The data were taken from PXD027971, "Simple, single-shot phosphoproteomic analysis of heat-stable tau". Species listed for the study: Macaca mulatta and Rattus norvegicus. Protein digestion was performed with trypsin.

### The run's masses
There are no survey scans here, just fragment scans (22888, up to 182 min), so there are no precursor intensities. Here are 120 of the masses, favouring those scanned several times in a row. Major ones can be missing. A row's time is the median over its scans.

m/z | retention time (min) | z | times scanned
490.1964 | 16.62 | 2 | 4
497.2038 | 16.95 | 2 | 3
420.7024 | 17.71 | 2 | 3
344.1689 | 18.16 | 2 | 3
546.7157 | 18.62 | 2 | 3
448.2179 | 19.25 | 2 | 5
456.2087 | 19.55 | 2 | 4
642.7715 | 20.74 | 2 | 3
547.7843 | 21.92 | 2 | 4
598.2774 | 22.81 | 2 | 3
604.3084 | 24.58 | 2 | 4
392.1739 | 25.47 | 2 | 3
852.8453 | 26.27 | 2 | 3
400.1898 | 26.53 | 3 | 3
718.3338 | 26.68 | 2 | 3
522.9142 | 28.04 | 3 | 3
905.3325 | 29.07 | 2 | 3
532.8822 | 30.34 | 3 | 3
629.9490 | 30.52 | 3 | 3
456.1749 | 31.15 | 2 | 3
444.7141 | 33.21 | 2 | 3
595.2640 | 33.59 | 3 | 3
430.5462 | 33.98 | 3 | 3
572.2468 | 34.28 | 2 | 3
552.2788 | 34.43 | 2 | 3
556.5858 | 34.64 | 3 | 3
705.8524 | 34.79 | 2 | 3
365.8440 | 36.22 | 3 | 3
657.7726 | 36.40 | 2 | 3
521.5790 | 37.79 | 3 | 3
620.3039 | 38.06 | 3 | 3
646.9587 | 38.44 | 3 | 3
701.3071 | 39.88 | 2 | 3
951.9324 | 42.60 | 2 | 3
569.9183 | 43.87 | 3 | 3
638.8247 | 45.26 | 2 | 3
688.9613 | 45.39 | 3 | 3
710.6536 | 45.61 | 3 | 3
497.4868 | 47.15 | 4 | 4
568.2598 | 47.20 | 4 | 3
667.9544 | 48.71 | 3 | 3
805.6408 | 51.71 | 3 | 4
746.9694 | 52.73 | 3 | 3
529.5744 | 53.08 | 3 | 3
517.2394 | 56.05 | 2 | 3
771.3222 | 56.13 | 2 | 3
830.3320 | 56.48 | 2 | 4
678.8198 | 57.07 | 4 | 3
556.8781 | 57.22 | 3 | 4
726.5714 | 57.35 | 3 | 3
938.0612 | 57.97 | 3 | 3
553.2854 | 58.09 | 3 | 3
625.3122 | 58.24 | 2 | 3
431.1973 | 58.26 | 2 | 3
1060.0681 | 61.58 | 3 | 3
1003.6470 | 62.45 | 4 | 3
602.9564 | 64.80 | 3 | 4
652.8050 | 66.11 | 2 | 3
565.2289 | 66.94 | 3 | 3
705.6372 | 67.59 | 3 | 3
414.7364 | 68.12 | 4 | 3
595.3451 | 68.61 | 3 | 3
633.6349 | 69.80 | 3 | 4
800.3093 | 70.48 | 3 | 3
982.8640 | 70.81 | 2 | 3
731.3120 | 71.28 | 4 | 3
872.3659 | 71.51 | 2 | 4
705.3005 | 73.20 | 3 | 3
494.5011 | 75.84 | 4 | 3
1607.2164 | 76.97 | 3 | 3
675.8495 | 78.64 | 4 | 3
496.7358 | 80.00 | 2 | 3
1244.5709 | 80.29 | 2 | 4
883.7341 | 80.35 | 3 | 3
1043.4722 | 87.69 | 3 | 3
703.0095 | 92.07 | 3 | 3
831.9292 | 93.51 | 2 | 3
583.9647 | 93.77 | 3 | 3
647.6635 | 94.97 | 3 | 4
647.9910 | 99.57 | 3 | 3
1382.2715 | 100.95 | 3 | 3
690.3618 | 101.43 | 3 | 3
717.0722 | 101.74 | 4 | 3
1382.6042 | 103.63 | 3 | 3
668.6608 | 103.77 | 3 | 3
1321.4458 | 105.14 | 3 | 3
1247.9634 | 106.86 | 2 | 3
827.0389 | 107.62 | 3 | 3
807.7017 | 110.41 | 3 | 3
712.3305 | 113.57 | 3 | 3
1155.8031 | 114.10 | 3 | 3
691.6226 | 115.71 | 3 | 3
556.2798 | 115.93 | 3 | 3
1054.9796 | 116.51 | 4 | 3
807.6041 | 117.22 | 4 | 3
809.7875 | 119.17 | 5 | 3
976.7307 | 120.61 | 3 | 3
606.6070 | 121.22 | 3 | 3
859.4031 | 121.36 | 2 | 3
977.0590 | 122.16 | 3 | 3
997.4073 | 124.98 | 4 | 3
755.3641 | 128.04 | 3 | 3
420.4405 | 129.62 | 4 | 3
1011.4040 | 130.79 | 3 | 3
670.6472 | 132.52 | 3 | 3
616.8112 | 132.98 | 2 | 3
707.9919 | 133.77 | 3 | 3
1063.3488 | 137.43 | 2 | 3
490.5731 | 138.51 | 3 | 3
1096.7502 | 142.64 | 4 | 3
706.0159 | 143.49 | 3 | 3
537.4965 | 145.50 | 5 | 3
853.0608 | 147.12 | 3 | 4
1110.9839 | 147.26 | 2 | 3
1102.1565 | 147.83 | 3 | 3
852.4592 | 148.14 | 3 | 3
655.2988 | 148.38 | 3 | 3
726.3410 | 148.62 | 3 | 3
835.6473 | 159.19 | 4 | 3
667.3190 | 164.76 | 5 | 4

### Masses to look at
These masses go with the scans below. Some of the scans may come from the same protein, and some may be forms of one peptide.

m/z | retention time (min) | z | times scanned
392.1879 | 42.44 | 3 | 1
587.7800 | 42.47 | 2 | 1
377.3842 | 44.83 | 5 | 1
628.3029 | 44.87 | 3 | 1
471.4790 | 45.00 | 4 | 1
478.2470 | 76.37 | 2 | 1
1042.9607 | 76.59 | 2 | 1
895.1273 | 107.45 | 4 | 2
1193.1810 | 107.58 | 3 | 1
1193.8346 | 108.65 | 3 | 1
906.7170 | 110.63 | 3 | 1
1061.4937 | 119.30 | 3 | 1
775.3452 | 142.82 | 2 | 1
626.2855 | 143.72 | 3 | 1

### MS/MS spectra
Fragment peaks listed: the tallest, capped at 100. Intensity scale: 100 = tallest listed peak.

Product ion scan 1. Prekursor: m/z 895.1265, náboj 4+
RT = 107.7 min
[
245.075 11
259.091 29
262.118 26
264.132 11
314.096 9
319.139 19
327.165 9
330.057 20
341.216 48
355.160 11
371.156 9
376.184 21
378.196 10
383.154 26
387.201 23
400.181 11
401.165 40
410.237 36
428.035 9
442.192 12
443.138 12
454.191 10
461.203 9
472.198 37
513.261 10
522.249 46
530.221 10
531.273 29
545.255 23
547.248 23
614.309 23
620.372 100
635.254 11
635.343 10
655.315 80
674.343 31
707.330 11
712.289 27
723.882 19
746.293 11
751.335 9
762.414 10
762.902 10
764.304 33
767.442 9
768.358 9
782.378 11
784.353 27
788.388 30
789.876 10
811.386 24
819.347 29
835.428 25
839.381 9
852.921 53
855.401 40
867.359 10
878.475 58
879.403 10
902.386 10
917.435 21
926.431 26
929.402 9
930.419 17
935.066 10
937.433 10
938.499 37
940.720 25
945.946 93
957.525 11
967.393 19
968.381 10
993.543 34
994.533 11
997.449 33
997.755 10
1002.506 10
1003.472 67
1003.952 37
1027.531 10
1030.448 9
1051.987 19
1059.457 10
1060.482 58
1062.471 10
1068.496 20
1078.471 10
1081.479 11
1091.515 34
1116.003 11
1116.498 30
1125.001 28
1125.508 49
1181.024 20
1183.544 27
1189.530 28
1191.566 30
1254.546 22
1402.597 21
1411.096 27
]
First choice: DLFNGLDS(+79.97)EEEENDGEEEVRPSKDEIGSSSGK, probability 99%
Source protein: LysM and putative peptidoglycan-binding domain-containing protein 1 (Lysmd1, Q5HZA4, Rattus norvegicus)
Interpreted peaks: int(FNG) (319.139), b3 (376.184), y4 (378.196), int(NGLD) (400.181), y6 (522.249), b5-NH3 (530.221), b5 (547.248), y7 (635.343), y13 2+ (674.343), y20 3+ (707.330), y14 2+ (723.882), y15 2+ (788.388), y16 2+ (852.921), y9 (879.403), y17 2+ (917.435), y25 3+ (935.066), y18-NH3 2+ (937.433), y18 2+ (945.946), y19 2+ (1003.472), y20-NH3 2+ (1051.987), y20 2+ (1060.482), y21-H2O 2+ (1116.003), y21-NH3 2+ (1116.498), y21 2+ (1125.001), y21 2+ isotope (1125.508), y22-NH3 2+ (1181.024), y22 2+ (1189.530), y12 (1191.566)

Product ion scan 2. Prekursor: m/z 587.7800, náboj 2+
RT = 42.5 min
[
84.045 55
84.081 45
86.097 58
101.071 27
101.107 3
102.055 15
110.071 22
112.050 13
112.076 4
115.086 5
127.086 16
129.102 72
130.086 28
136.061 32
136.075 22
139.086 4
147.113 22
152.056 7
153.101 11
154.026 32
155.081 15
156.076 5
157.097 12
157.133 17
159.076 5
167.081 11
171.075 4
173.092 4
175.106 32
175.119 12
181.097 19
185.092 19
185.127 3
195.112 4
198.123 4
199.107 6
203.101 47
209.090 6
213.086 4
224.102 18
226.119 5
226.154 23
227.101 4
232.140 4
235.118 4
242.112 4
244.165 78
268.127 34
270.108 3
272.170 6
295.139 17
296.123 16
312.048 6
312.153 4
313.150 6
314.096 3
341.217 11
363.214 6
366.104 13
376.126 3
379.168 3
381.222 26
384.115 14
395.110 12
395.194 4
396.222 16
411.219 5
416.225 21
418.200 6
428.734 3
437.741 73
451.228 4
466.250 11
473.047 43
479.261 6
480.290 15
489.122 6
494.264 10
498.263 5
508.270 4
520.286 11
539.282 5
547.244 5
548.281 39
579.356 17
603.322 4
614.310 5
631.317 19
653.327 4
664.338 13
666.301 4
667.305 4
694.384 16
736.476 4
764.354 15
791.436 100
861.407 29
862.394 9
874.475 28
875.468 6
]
First choice: TTT(+79.97)PDVVHPK, probability 99%
Source protein: Oxidation resistance protein 1 (Oxr1, Q4V8B0, Rattus norvegicus)
Interpreted peaks: immonium K-NH3 (84.081), immonium K (101.107), immonium H (110.071), y1-H2O (129.102), y1-NH3 (130.086), y1 (147.113), a2 (175.106), b2-H2O (185.092), b2 (203.101), y2-H2O (226.154), y2 (244.165), int(PDV) (312.153), y3-H2O (363.214), b3-H2O (366.104), y3 (381.222), b3 (384.115), y7 2+ (396.222), int(PDVV) (411.219), y8-H3PO4 2+ (437.741), int(DVVH) (451.228), y4 (480.290), int(PDVVH) (548.281), y5 (579.356), y6 (694.384), y7 (791.436), y8-H3PO4 (874.475)

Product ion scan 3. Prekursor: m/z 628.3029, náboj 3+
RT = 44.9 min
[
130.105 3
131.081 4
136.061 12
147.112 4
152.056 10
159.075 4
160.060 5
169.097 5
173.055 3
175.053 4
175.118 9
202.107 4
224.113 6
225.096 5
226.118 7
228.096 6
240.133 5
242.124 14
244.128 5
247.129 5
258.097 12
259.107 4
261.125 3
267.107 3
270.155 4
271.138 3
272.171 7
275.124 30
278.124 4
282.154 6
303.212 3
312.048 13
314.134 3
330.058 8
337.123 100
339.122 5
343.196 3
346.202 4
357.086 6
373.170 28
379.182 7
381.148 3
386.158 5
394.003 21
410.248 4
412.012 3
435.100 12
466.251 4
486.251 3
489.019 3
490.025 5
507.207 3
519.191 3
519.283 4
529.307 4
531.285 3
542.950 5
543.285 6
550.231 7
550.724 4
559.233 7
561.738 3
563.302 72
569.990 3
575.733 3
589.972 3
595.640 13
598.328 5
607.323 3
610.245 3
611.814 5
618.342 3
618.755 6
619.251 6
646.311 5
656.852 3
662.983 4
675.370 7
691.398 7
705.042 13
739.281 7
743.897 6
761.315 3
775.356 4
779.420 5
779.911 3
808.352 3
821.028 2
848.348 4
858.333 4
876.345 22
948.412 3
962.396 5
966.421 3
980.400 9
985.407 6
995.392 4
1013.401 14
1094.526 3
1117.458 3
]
First choice: SAS(+79.97)AHNLSSEKKPGHPR, probability 70%; S(+79.97)ASAHNLSSEKKPGHPR, probability 30%
Source protein: G protein-coupled receptor 158 (GPR158, F7H1N3, Macaca mulatta)
Interpreted peaks (best match): a2 (131.081), b2 (159.075), y1 (175.118), b3-H3PO4 (228.096), y2 (272.171), y5 2+ (282.154), y6 2+ (346.202), b7 2+ (381.148), y7 2+ (410.248), y4 (466.251), b6-H3PO4 (550.231), y5 (563.302), p-H3PO4 3+ (595.640), b12-H3PO4 2+ (611.814), y11 2+ (618.342), y12 2+ (675.370), y6 (691.398), y13 2+ (743.897), y14 2+ (779.420), b10-H3PO4 (966.421), b11-H3PO4 (1094.526)

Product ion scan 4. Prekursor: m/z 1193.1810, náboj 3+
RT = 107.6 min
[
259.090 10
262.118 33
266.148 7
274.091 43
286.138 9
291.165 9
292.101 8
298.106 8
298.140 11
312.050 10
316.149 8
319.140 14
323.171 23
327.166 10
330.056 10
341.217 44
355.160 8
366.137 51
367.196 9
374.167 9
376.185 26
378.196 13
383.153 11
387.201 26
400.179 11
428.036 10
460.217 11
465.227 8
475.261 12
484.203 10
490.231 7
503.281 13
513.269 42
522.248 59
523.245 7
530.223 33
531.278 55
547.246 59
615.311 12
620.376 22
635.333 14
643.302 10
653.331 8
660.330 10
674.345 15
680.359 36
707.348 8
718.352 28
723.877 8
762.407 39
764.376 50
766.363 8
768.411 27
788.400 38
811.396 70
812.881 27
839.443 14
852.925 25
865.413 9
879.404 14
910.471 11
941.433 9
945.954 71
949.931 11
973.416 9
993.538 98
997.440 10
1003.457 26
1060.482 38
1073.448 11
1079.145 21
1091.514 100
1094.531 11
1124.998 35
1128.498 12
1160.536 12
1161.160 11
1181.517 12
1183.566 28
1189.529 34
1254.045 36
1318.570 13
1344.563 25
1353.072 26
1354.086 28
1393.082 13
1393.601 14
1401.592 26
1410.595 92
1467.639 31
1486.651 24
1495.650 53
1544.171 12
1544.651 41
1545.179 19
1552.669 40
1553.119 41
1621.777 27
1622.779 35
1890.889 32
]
The same neutral mass as scan 1, at another charge and at about the same time. Recurring here: scan 1's y14 2+, y15 2+, y16 2+, y18 2+, y19 2+, y20 2+, y21 2+ and y22 2+.
First choice: DLFNGLDS(+79.97)EEEENDGEEEVRPSKDEIGSSSGK, probability 90%
Source protein: LysM and putative peptidoglycan-binding domain-containing protein 1 (Lysmd1, Q5HZA4, Rattus norvegicus)
Interpreted peaks: int(GLD) (286.138), y3 (291.165), int(FNG) (319.140), b3 (376.185), y4 (378.196), int(NGLD) (400.179), y5 (465.227), b4 (490.231), y6 (522.248), b5-NH3 (530.223), b5 (547.246), y7 (635.333), b6-NH3 (643.302), b6 (660.330), y13 2+ (674.345), y14 2+ (723.877), y8 (764.376), y15 2+ (788.400), y16 2+ (852.925), y9 (879.404), y18 2+ (945.954), b9-H3PO4 (973.416), y19 2+ (1003.457), y20 2+ (1060.482), y11 (1094.531), y21 2+ (1124.998), y22 2+ (1189.529), y23 2+ (1254.045), y24 2+ (1318.570), y25-H3PO4 2+ (1353.072), y25-H2O 2+ (1393.082), y26-H3PO4 2+ (1410.595), y28-H3PO4 2+ (1495.650), y28 2+ (1544.651), y29-H3PO4 2+ (1552.669), y18 (1890.889)

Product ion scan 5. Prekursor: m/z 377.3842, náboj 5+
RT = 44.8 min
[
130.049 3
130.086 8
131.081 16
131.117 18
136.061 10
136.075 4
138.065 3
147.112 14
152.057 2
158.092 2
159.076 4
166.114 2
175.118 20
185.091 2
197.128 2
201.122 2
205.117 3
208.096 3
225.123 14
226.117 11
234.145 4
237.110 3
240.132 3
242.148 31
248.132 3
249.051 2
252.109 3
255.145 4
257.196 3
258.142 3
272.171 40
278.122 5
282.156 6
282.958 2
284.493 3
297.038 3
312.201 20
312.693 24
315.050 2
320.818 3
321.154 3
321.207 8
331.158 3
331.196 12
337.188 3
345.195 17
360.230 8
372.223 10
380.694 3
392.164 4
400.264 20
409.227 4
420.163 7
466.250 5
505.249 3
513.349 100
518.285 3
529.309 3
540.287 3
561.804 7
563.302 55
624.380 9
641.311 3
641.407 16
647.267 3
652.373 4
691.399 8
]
First choice: SAS(+79.97)AHNLSSEKKPGHPR, probability 80%; S(+79.97)ASAHNLSSEKKPGHPR, probability 10%; SASAHNLS(+79.97)SEKKPGHPR, probability 5%
Source protein: G protein-coupled receptor 158 (GPR158, F7H1N3, Macaca mulatta)
Interpreted peaks (best match): a2 (131.081), y1-NH3 (158.092), b2 (159.076), y1 (175.118), y3 2+ (205.117), y2-NH3 (255.145), y2 (272.171), y5 2+ (282.156), y3 (409.227), y4 (466.250), y9 2+ (518.285), y10 2+ (561.804), y5 (563.302), y6 (691.399)

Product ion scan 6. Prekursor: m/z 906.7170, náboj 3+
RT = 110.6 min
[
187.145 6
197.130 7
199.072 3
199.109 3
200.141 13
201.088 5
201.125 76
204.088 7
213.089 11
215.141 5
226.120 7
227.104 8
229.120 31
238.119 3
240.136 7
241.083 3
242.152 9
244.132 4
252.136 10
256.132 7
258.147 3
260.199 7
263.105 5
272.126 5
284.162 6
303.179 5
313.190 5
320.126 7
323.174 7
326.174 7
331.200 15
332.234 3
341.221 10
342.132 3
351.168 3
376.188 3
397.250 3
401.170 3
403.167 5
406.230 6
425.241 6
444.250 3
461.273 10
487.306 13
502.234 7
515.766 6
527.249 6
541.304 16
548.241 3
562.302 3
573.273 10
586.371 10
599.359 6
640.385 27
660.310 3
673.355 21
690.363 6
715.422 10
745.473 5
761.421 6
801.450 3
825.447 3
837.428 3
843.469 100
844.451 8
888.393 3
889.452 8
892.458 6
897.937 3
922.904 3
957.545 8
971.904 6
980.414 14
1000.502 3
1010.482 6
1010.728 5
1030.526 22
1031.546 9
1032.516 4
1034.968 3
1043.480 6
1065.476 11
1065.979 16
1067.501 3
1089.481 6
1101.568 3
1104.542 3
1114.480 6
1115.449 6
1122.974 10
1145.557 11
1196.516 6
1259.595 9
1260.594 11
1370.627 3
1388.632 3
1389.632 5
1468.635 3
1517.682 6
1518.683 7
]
First choice: DLFN(+0.98)GLDS(+79.97)EEEENDGEEEVRPSK, probability 90%
Source protein: LysM and putative peptidoglycan-binding domain-containing protein 1 (Lysmd1, Q5HZA4, Rattus norvegicus)
Interpreted peaks: a2 (201.125), b2 (229.120), y3-H2O (313.190), int(FN(+0.98)G) (320.126), y3 (331.200), b3 (376.188), int(N(+0.98)GLD) (401.170), y4 (487.306), y9 2+ (515.766), b5 (548.241), y10 2+ (573.273), y5 (586.371), y6 (715.422), y7 (844.451), y15 2+ (888.393), y16-H3PO4 2+ (922.904), y16 2+ (971.904), y17-H3PO4 2+ (980.414), y9 (1030.526), y19-H3PO4 2+ (1065.476), y19-H3PO4 2+ isotope (1065.979), y20-H3PO4 2+ (1122.974), y10 (1145.557), y21-H3PO4 2+ (1196.516), y11 (1259.595), y11 isotope (1260.594), y12-H2O (1370.627), y12 (1388.632), y13 (1517.682), y13 isotope (1518.683)

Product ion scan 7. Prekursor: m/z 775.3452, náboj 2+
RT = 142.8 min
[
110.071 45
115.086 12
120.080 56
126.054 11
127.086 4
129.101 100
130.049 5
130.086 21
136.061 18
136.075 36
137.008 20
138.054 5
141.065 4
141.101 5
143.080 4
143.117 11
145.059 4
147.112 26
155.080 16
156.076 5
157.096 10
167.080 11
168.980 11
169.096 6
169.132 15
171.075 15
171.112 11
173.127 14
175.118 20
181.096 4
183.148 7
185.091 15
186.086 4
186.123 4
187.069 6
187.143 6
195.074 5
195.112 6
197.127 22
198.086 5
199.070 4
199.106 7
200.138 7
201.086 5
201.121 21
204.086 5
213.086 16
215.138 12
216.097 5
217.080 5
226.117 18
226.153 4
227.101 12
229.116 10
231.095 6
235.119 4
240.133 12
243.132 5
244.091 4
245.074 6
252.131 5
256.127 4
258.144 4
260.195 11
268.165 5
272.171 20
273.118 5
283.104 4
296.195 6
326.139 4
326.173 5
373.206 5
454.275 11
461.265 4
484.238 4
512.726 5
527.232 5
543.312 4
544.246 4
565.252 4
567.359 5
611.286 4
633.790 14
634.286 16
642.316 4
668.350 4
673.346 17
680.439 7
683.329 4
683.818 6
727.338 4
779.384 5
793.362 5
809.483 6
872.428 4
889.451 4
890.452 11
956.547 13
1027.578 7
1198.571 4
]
First choice: no confident match

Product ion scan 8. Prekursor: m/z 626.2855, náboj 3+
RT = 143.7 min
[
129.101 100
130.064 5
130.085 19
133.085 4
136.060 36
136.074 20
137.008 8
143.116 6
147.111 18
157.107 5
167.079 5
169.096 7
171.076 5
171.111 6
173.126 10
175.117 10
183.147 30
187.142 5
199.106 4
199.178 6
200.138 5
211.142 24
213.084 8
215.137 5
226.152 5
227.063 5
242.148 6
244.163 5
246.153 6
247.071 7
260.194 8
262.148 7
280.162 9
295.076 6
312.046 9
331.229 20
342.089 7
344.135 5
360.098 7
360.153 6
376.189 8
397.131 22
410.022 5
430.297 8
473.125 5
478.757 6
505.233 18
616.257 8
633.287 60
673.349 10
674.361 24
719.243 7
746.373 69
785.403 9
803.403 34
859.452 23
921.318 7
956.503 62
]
First choice: EDDMLDMAPLLQENSR, probability 99%
Source protein: Ferredoxin-2, mitochondrial (FDX2, A0A5F8AEX5, Macaca mulatta)
Interpreted peaks: y1-H2O (157.107), y1 (175.117), b2-H2O (227.063), y2 (262.148), b3-H2O (342.089), b3 (360.098), int(DML) (360.153), y3 (376.189), b4-H2O (473.125), y8 2+ (478.757), y4 (505.233), y5-NH3 (616.257), y5 (633.287), b6 (719.243), y6 (746.373), y7 (859.452), b8 (921.318), y8 (956.503)

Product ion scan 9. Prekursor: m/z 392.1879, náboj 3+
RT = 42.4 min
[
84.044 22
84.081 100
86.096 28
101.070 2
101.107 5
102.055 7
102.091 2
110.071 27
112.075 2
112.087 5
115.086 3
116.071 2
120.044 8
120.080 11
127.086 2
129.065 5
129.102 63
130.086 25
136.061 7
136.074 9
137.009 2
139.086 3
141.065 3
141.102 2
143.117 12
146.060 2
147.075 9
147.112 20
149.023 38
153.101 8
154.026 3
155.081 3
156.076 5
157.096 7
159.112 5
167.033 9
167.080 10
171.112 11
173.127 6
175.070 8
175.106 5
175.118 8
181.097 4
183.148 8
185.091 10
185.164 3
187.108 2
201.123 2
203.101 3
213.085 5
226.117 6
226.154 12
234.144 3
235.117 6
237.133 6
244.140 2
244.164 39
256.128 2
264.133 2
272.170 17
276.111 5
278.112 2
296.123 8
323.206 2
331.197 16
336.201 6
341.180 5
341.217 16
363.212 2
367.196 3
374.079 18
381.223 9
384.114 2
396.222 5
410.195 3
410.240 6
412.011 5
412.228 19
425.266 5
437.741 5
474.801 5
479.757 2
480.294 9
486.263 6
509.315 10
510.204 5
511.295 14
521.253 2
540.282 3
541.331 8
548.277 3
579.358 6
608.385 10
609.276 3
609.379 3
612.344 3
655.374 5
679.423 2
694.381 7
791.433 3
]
The same neutral mass as scan 2, at another charge and at about the same time. Shared peaks include scan 2's y1, y2, y3, y4, y5, y6, y7 and y7 2+.
First choice: TTT(+79.97)PDVVHPK, probability 95%
Source protein: Oxidation resistance protein 1 (Oxr1, Q4V8B0, Rattus norvegicus)
Interpreted peaks: immonium K-NH3 (84.081), immonium K (101.107), immonium H (110.071), y1-H2O (129.102), y1-NH3 (130.086), y1 (147.112), a2 (175.106), b2-H2O (185.091), b2 (203.101), y2-H2O (226.154), y2 (244.164), y3-H2O (363.212), y3 (381.223), b3 (384.114), y7 2+ (396.222), y8-H3PO4 2+ (437.741), y4 (480.294), y5 (579.358), y6 (694.381), y7 (791.433)

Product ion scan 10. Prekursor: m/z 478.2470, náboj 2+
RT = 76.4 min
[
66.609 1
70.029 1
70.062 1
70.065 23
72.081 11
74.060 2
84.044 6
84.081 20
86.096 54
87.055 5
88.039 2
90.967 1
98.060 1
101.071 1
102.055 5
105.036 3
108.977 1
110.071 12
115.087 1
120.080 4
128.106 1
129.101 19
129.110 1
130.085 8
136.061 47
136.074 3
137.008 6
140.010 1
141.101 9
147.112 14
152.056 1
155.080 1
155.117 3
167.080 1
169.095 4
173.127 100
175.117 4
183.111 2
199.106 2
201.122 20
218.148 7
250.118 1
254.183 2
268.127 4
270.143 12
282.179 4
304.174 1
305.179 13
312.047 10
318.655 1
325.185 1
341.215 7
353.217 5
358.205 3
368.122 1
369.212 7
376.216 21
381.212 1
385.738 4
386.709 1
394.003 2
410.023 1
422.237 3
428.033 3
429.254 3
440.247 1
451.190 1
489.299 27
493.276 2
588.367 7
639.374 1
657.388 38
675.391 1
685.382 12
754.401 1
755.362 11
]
First choice: SLS(+79.97)VIASAK, probability 99%
Source protein: G protein-coupled receptor 158 (GPR158, F7H1N3, Macaca mulatta)
Interpreted peaks: immonium V (72.081), immonium K-NH3 (84.081), immonium L/I (86.096), y1-H2O (129.101), y1-NH3 (130.085), y1 (147.112), a2 (173.127), b2-H2O (183.111), b2 (201.122), y2 (218.148), b3-H3PO4 (270.143), y3 (305.179), y4-H2O (358.205), b3 (368.122), b4-H3PO4 (369.212), y4 (376.216), y8-H3PO4 2+ (385.738), p-H3PO4 2+ (429.254), int(S(+79.97)VIA) (451.190), y5 (489.299), y6 (588.367), y7-H3PO4 (657.388), y7 (755.362)

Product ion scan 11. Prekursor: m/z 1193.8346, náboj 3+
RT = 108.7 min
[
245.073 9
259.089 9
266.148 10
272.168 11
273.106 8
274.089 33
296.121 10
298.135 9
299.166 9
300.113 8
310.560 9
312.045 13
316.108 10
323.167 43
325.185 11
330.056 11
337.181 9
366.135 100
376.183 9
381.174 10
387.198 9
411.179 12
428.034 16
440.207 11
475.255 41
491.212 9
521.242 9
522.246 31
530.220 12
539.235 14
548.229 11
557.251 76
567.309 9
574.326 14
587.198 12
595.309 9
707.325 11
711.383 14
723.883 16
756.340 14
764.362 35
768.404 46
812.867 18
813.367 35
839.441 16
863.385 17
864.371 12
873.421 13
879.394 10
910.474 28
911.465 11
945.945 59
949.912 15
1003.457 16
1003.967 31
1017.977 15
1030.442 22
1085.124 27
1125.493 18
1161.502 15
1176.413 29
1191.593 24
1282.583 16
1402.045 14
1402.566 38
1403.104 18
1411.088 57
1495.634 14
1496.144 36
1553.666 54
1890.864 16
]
First choice: DLFN(+0.98)GLDS(+79.97)EEEENDGEEEVRPSKDEIGSSSGK isolated at M+1, probability 75%; DLFNGLDS(+79.97)EEEEN(+0.98)DGEEEVRPSKDEIGSSSGK isolated at M+1, probability 10%
Source protein: LysM and putative peptidoglycan-binding domain-containing protein 1 (Lysmd1, Q5HZA4, Rattus norvegicus)
Interpreted peaks (best match): b3 (376.183), y9 2+ (440.207), b4 (491.212), y6 (522.246), b5-H2O (530.220), b5 (548.229), y14 2+ (723.883), y8 (764.362), y9 (879.394), y18 2+ (945.945), y19 2+ (1003.457), y19 2+ isotope (1003.967), y12 (1191.593), y25 2+ (1402.045), y28-H3PO4 2+ (1495.634), y28-H3PO4 2+ isotope (1496.144), y18 (1890.864)

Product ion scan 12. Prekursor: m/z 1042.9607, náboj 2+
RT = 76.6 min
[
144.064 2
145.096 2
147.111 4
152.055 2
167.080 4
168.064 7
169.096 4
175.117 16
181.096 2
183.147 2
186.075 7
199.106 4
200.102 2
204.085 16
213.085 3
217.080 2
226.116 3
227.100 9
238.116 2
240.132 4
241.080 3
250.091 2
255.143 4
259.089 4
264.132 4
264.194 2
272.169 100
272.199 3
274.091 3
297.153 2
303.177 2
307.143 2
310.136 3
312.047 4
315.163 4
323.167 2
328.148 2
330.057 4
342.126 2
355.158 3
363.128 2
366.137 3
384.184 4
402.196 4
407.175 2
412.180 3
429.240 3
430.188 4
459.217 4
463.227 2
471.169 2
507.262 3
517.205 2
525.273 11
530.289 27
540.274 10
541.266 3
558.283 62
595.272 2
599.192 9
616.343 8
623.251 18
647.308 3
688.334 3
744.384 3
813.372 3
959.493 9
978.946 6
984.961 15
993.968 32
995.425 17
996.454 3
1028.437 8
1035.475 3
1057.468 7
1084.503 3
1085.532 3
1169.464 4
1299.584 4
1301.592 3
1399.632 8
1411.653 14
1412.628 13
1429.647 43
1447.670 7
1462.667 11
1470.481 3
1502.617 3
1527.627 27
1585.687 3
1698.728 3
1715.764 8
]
First choice: KGESGVPEEDTGLYPSS(+79.97)PR, probability 95%
Source protein: LysM and putative peptidoglycan-binding domain-containing protein 1 (Lysmd1, Q5HZA4, Rattus norvegicus)
Interpreted peaks: b2-NH3 (169.096), y1 (175.117), int(PE-CO) (199.106), int(ES) (217.080), int(PE) (227.100), int(EE-H2O) (241.080), y2-NH3 (255.143), int(EE) (259.089), y2 (272.169), b3-H2O (297.153), b3 (315.163), b4-H2O (384.184), b4 (402.196), b5 (459.217), int(PEED) (471.169), y5-H3PO4 (525.273), a6 (530.289), b6-H2O (540.274), b6 (558.283), y5 (623.251), y6-H3PO4 (688.334), y9-H3PO4 (959.493), p-H3PO4 2+ (993.968), b10 (1028.437), y9 (1057.468), b13 (1299.584), y13-H3PO4 (1429.647), b14 (1462.667), y13 (1527.627), b17-H3PO4 (1715.764)

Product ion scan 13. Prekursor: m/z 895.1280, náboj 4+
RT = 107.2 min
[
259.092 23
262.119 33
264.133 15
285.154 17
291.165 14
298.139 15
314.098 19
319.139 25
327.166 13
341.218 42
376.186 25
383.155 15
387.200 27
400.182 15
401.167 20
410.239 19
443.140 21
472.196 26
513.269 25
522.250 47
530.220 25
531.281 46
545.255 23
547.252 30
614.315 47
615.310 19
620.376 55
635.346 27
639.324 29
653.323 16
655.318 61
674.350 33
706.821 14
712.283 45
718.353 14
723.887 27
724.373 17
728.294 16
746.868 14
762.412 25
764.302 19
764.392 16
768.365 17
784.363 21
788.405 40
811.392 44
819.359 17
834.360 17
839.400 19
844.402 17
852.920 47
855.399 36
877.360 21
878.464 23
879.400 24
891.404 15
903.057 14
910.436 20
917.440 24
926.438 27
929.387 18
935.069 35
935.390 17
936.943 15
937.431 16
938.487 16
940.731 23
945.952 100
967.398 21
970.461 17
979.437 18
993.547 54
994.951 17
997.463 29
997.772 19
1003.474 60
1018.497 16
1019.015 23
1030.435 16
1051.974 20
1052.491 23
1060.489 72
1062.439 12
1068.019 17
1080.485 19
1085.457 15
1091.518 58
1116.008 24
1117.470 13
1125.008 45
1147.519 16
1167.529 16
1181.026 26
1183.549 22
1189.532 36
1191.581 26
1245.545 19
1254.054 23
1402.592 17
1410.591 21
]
Same precursor as scan 1. The peaks in common include that scan's y16 2+, y17 2+, y18 2+, y19 2+, y20 2+, y21 2+, y22 2+ and y25 3+.
First choice: DLFNGLDS(+79.97)EEEENDGEEEVRPSKDEIGSSSGK, probability 99%
Source protein: LysM and putative peptidoglycan-binding domain-containing protein 1 (Lysmd1, Q5HZA4, Rattus norvegicus)
Interpreted peaks: int(NGL) (285.154), y3 (291.165), int(FNG) (319.139), b3 (376.186), int(NGLD) (400.182), y6 (522.250), b5-NH3 (530.220), b5 (547.252), y7 (635.346), y13 2+ (674.350), y14 2+ (723.887), y8 (764.392), y15 2+ (788.405), y16-NH3 2+ (844.402), y16 2+ (852.920), y9 (879.400), y17 2+ (917.440), y25 3+ (935.069), y18-H2O 2+ (936.943), y18-NH3 2+ (937.431), y18 2+ (945.952), y19-NH3 2+ (994.951), y19 2+ (1003.474), y20-NH3 2+ (1051.974), y20 2+ (1060.489), y21-H2O 2+ (1116.008), y21 2+ (1125.008), y22-NH3 2+ (1181.026), y22 2+ (1189.532), y12 (1191.581), y23-NH3 2+ (1245.545), y23 2+ (1254.054), y26-H3PO4 2+ (1410.591)

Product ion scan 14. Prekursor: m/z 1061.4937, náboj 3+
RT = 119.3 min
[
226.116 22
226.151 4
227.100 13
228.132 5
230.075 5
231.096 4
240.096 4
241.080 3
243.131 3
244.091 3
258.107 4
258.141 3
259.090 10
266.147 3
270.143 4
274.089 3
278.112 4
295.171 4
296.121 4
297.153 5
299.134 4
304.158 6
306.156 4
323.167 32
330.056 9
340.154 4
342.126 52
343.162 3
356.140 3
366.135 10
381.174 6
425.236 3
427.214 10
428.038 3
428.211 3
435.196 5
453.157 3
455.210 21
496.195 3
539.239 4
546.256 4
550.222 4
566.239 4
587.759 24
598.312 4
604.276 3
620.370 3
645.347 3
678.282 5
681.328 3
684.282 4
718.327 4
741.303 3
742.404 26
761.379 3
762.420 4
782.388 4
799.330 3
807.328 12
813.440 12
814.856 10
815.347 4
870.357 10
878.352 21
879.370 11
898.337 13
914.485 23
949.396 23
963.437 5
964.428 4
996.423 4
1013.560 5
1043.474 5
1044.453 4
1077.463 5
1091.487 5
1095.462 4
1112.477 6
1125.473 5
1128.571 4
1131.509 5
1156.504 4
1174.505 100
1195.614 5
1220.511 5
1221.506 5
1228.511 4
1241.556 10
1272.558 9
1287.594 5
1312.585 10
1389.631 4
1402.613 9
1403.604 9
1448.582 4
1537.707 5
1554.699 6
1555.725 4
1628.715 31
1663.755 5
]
First choice: LLSEPNQTENDALEPEDLPQAAEQDEMR, probability 99%
Source protein: Somatostatin (Sst, P60042, Rattus norvegicus)
Interpreted peaks: int(PQA) (297.153), y2 (306.156), int(PED) (342.126), int(EPE) (356.140), b4-H2O (425.236), int(LSEP) (427.214), y3 (435.196), int(PEDL) (455.210), y9 2+ (539.239), y4 (550.222), y10 2+ (587.759), y5 (678.282), b7 (782.388), y6 (807.328), y14 2+ (814.856), y15-H2O 2+ (870.357), y7 (878.352), y15 2+ (879.370), y8 (949.396), y9 (1077.463), y10-H2O (1156.504), y10 (1174.505), b11 (1241.556), y11 (1287.594), b12 (1312.585), y12 (1402.613), b14-NH3 (1537.707), b14 (1554.699), y14 (1628.715)

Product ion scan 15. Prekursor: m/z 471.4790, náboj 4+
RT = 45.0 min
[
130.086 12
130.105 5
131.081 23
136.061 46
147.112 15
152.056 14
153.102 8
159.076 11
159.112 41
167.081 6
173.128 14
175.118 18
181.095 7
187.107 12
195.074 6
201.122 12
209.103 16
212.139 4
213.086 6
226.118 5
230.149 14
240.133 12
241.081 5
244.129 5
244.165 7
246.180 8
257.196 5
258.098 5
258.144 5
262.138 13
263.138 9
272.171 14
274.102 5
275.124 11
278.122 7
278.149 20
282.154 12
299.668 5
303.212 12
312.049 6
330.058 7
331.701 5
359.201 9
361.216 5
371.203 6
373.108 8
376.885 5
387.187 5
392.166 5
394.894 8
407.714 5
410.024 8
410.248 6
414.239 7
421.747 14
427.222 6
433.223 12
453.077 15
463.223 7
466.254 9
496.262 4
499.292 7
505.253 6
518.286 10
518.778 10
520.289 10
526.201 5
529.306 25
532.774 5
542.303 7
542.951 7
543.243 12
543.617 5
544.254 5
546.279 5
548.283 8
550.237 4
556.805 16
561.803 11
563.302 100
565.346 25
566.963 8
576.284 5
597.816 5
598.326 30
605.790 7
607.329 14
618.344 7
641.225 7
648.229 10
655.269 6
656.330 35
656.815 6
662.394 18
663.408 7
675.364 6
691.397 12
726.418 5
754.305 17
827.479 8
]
First choice: SAS(+79.97)AHNLSSEKKPGHPR, probability 80%; S(+79.97)ASAHNLSSEKKPGHPR, probability 15%
Source protein: G protein-coupled receptor 158 (GPR158, F7H1N3, Macaca mulatta)
Interpreted peaks (best match): a2 (131.081), b2 (159.076), y1 (175.118), y2 (272.171), y5 2+ (282.154), y7 2+ (410.248), y4 (466.254), y13 3+ (496.262), y9 2+ (518.286), y5-NH3 (546.279), b6-H3PO4 (550.237), y10 2+ (561.803), y5 (563.302), y11 2+ (618.344), y12 2+ (675.364), y6 (691.397)

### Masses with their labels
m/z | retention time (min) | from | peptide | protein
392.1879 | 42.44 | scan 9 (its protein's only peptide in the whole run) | TTT(+79.97)PDVVHPK | Oxr1 (rests on one peptide)
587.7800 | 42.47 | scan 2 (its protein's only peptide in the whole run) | TTT(+79.97)PDVVHPK | Oxr1 (rests on one peptide)
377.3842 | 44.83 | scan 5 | SAS(+79.97)AHNLSSEKKPGHPR (site uncertain) | GPR158
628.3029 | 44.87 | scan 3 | SAS(+79.97)AHNLSSEKKPGHPR (site uncertain) | GPR158
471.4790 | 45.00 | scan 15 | SAS(+79.97)AHNLSSEKKPGHPR (site uncertain) | GPR158
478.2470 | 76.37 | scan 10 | SLS(+79.97)VIASAK | GPR158
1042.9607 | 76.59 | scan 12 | KGESGVPEEDTGLYPSS(+79.97)PR | Lysmd1
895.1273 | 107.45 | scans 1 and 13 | DLFNGLDS(+79.97)EEEENDGEEEVRPSKDEIGSSSGK | Lysmd1
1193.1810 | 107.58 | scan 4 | DLFNGLDS(+79.97)EEEENDGEEEVRPSKDEIGSSSGK | Lysmd1
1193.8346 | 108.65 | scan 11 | DLFN(+0.98)GLDS(+79.97)EEEENDGEEEVRPSKDEIGSSSGK isolated at M+1 (uncertain) | Lysmd1
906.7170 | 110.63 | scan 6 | DLFN(+0.98)GLDS(+79.97)EEEENDGEEEVRPSK | Lysmd1
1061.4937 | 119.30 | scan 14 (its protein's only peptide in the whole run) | LLSEPNQTENDALEPEDLPQAAEQDEMR | Sst (rests on one peptide)
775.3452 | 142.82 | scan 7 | unknown | -
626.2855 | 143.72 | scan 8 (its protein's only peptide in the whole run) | EDDMLDMAPLLQENSR | FDX2 (rests on one peptide)

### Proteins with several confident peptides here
- Scans 1, 4, 6, 11, 12 and 13: 3 peptides of LysM and putative peptidoglycan-binding domain-containing protein 1 (Lysmd1, Q5HZA4, Rattus norvegicus). These scans cover residues 92-123 and 178-196 of its 227 residues.
- Scans 3, 5, 10 and 15: 2 peptides of G protein-coupled receptor 158 (GPR158, F7H1N3, Macaca mulatta). These scans cover residues 879-895 and 902-910 of its 1214 residues.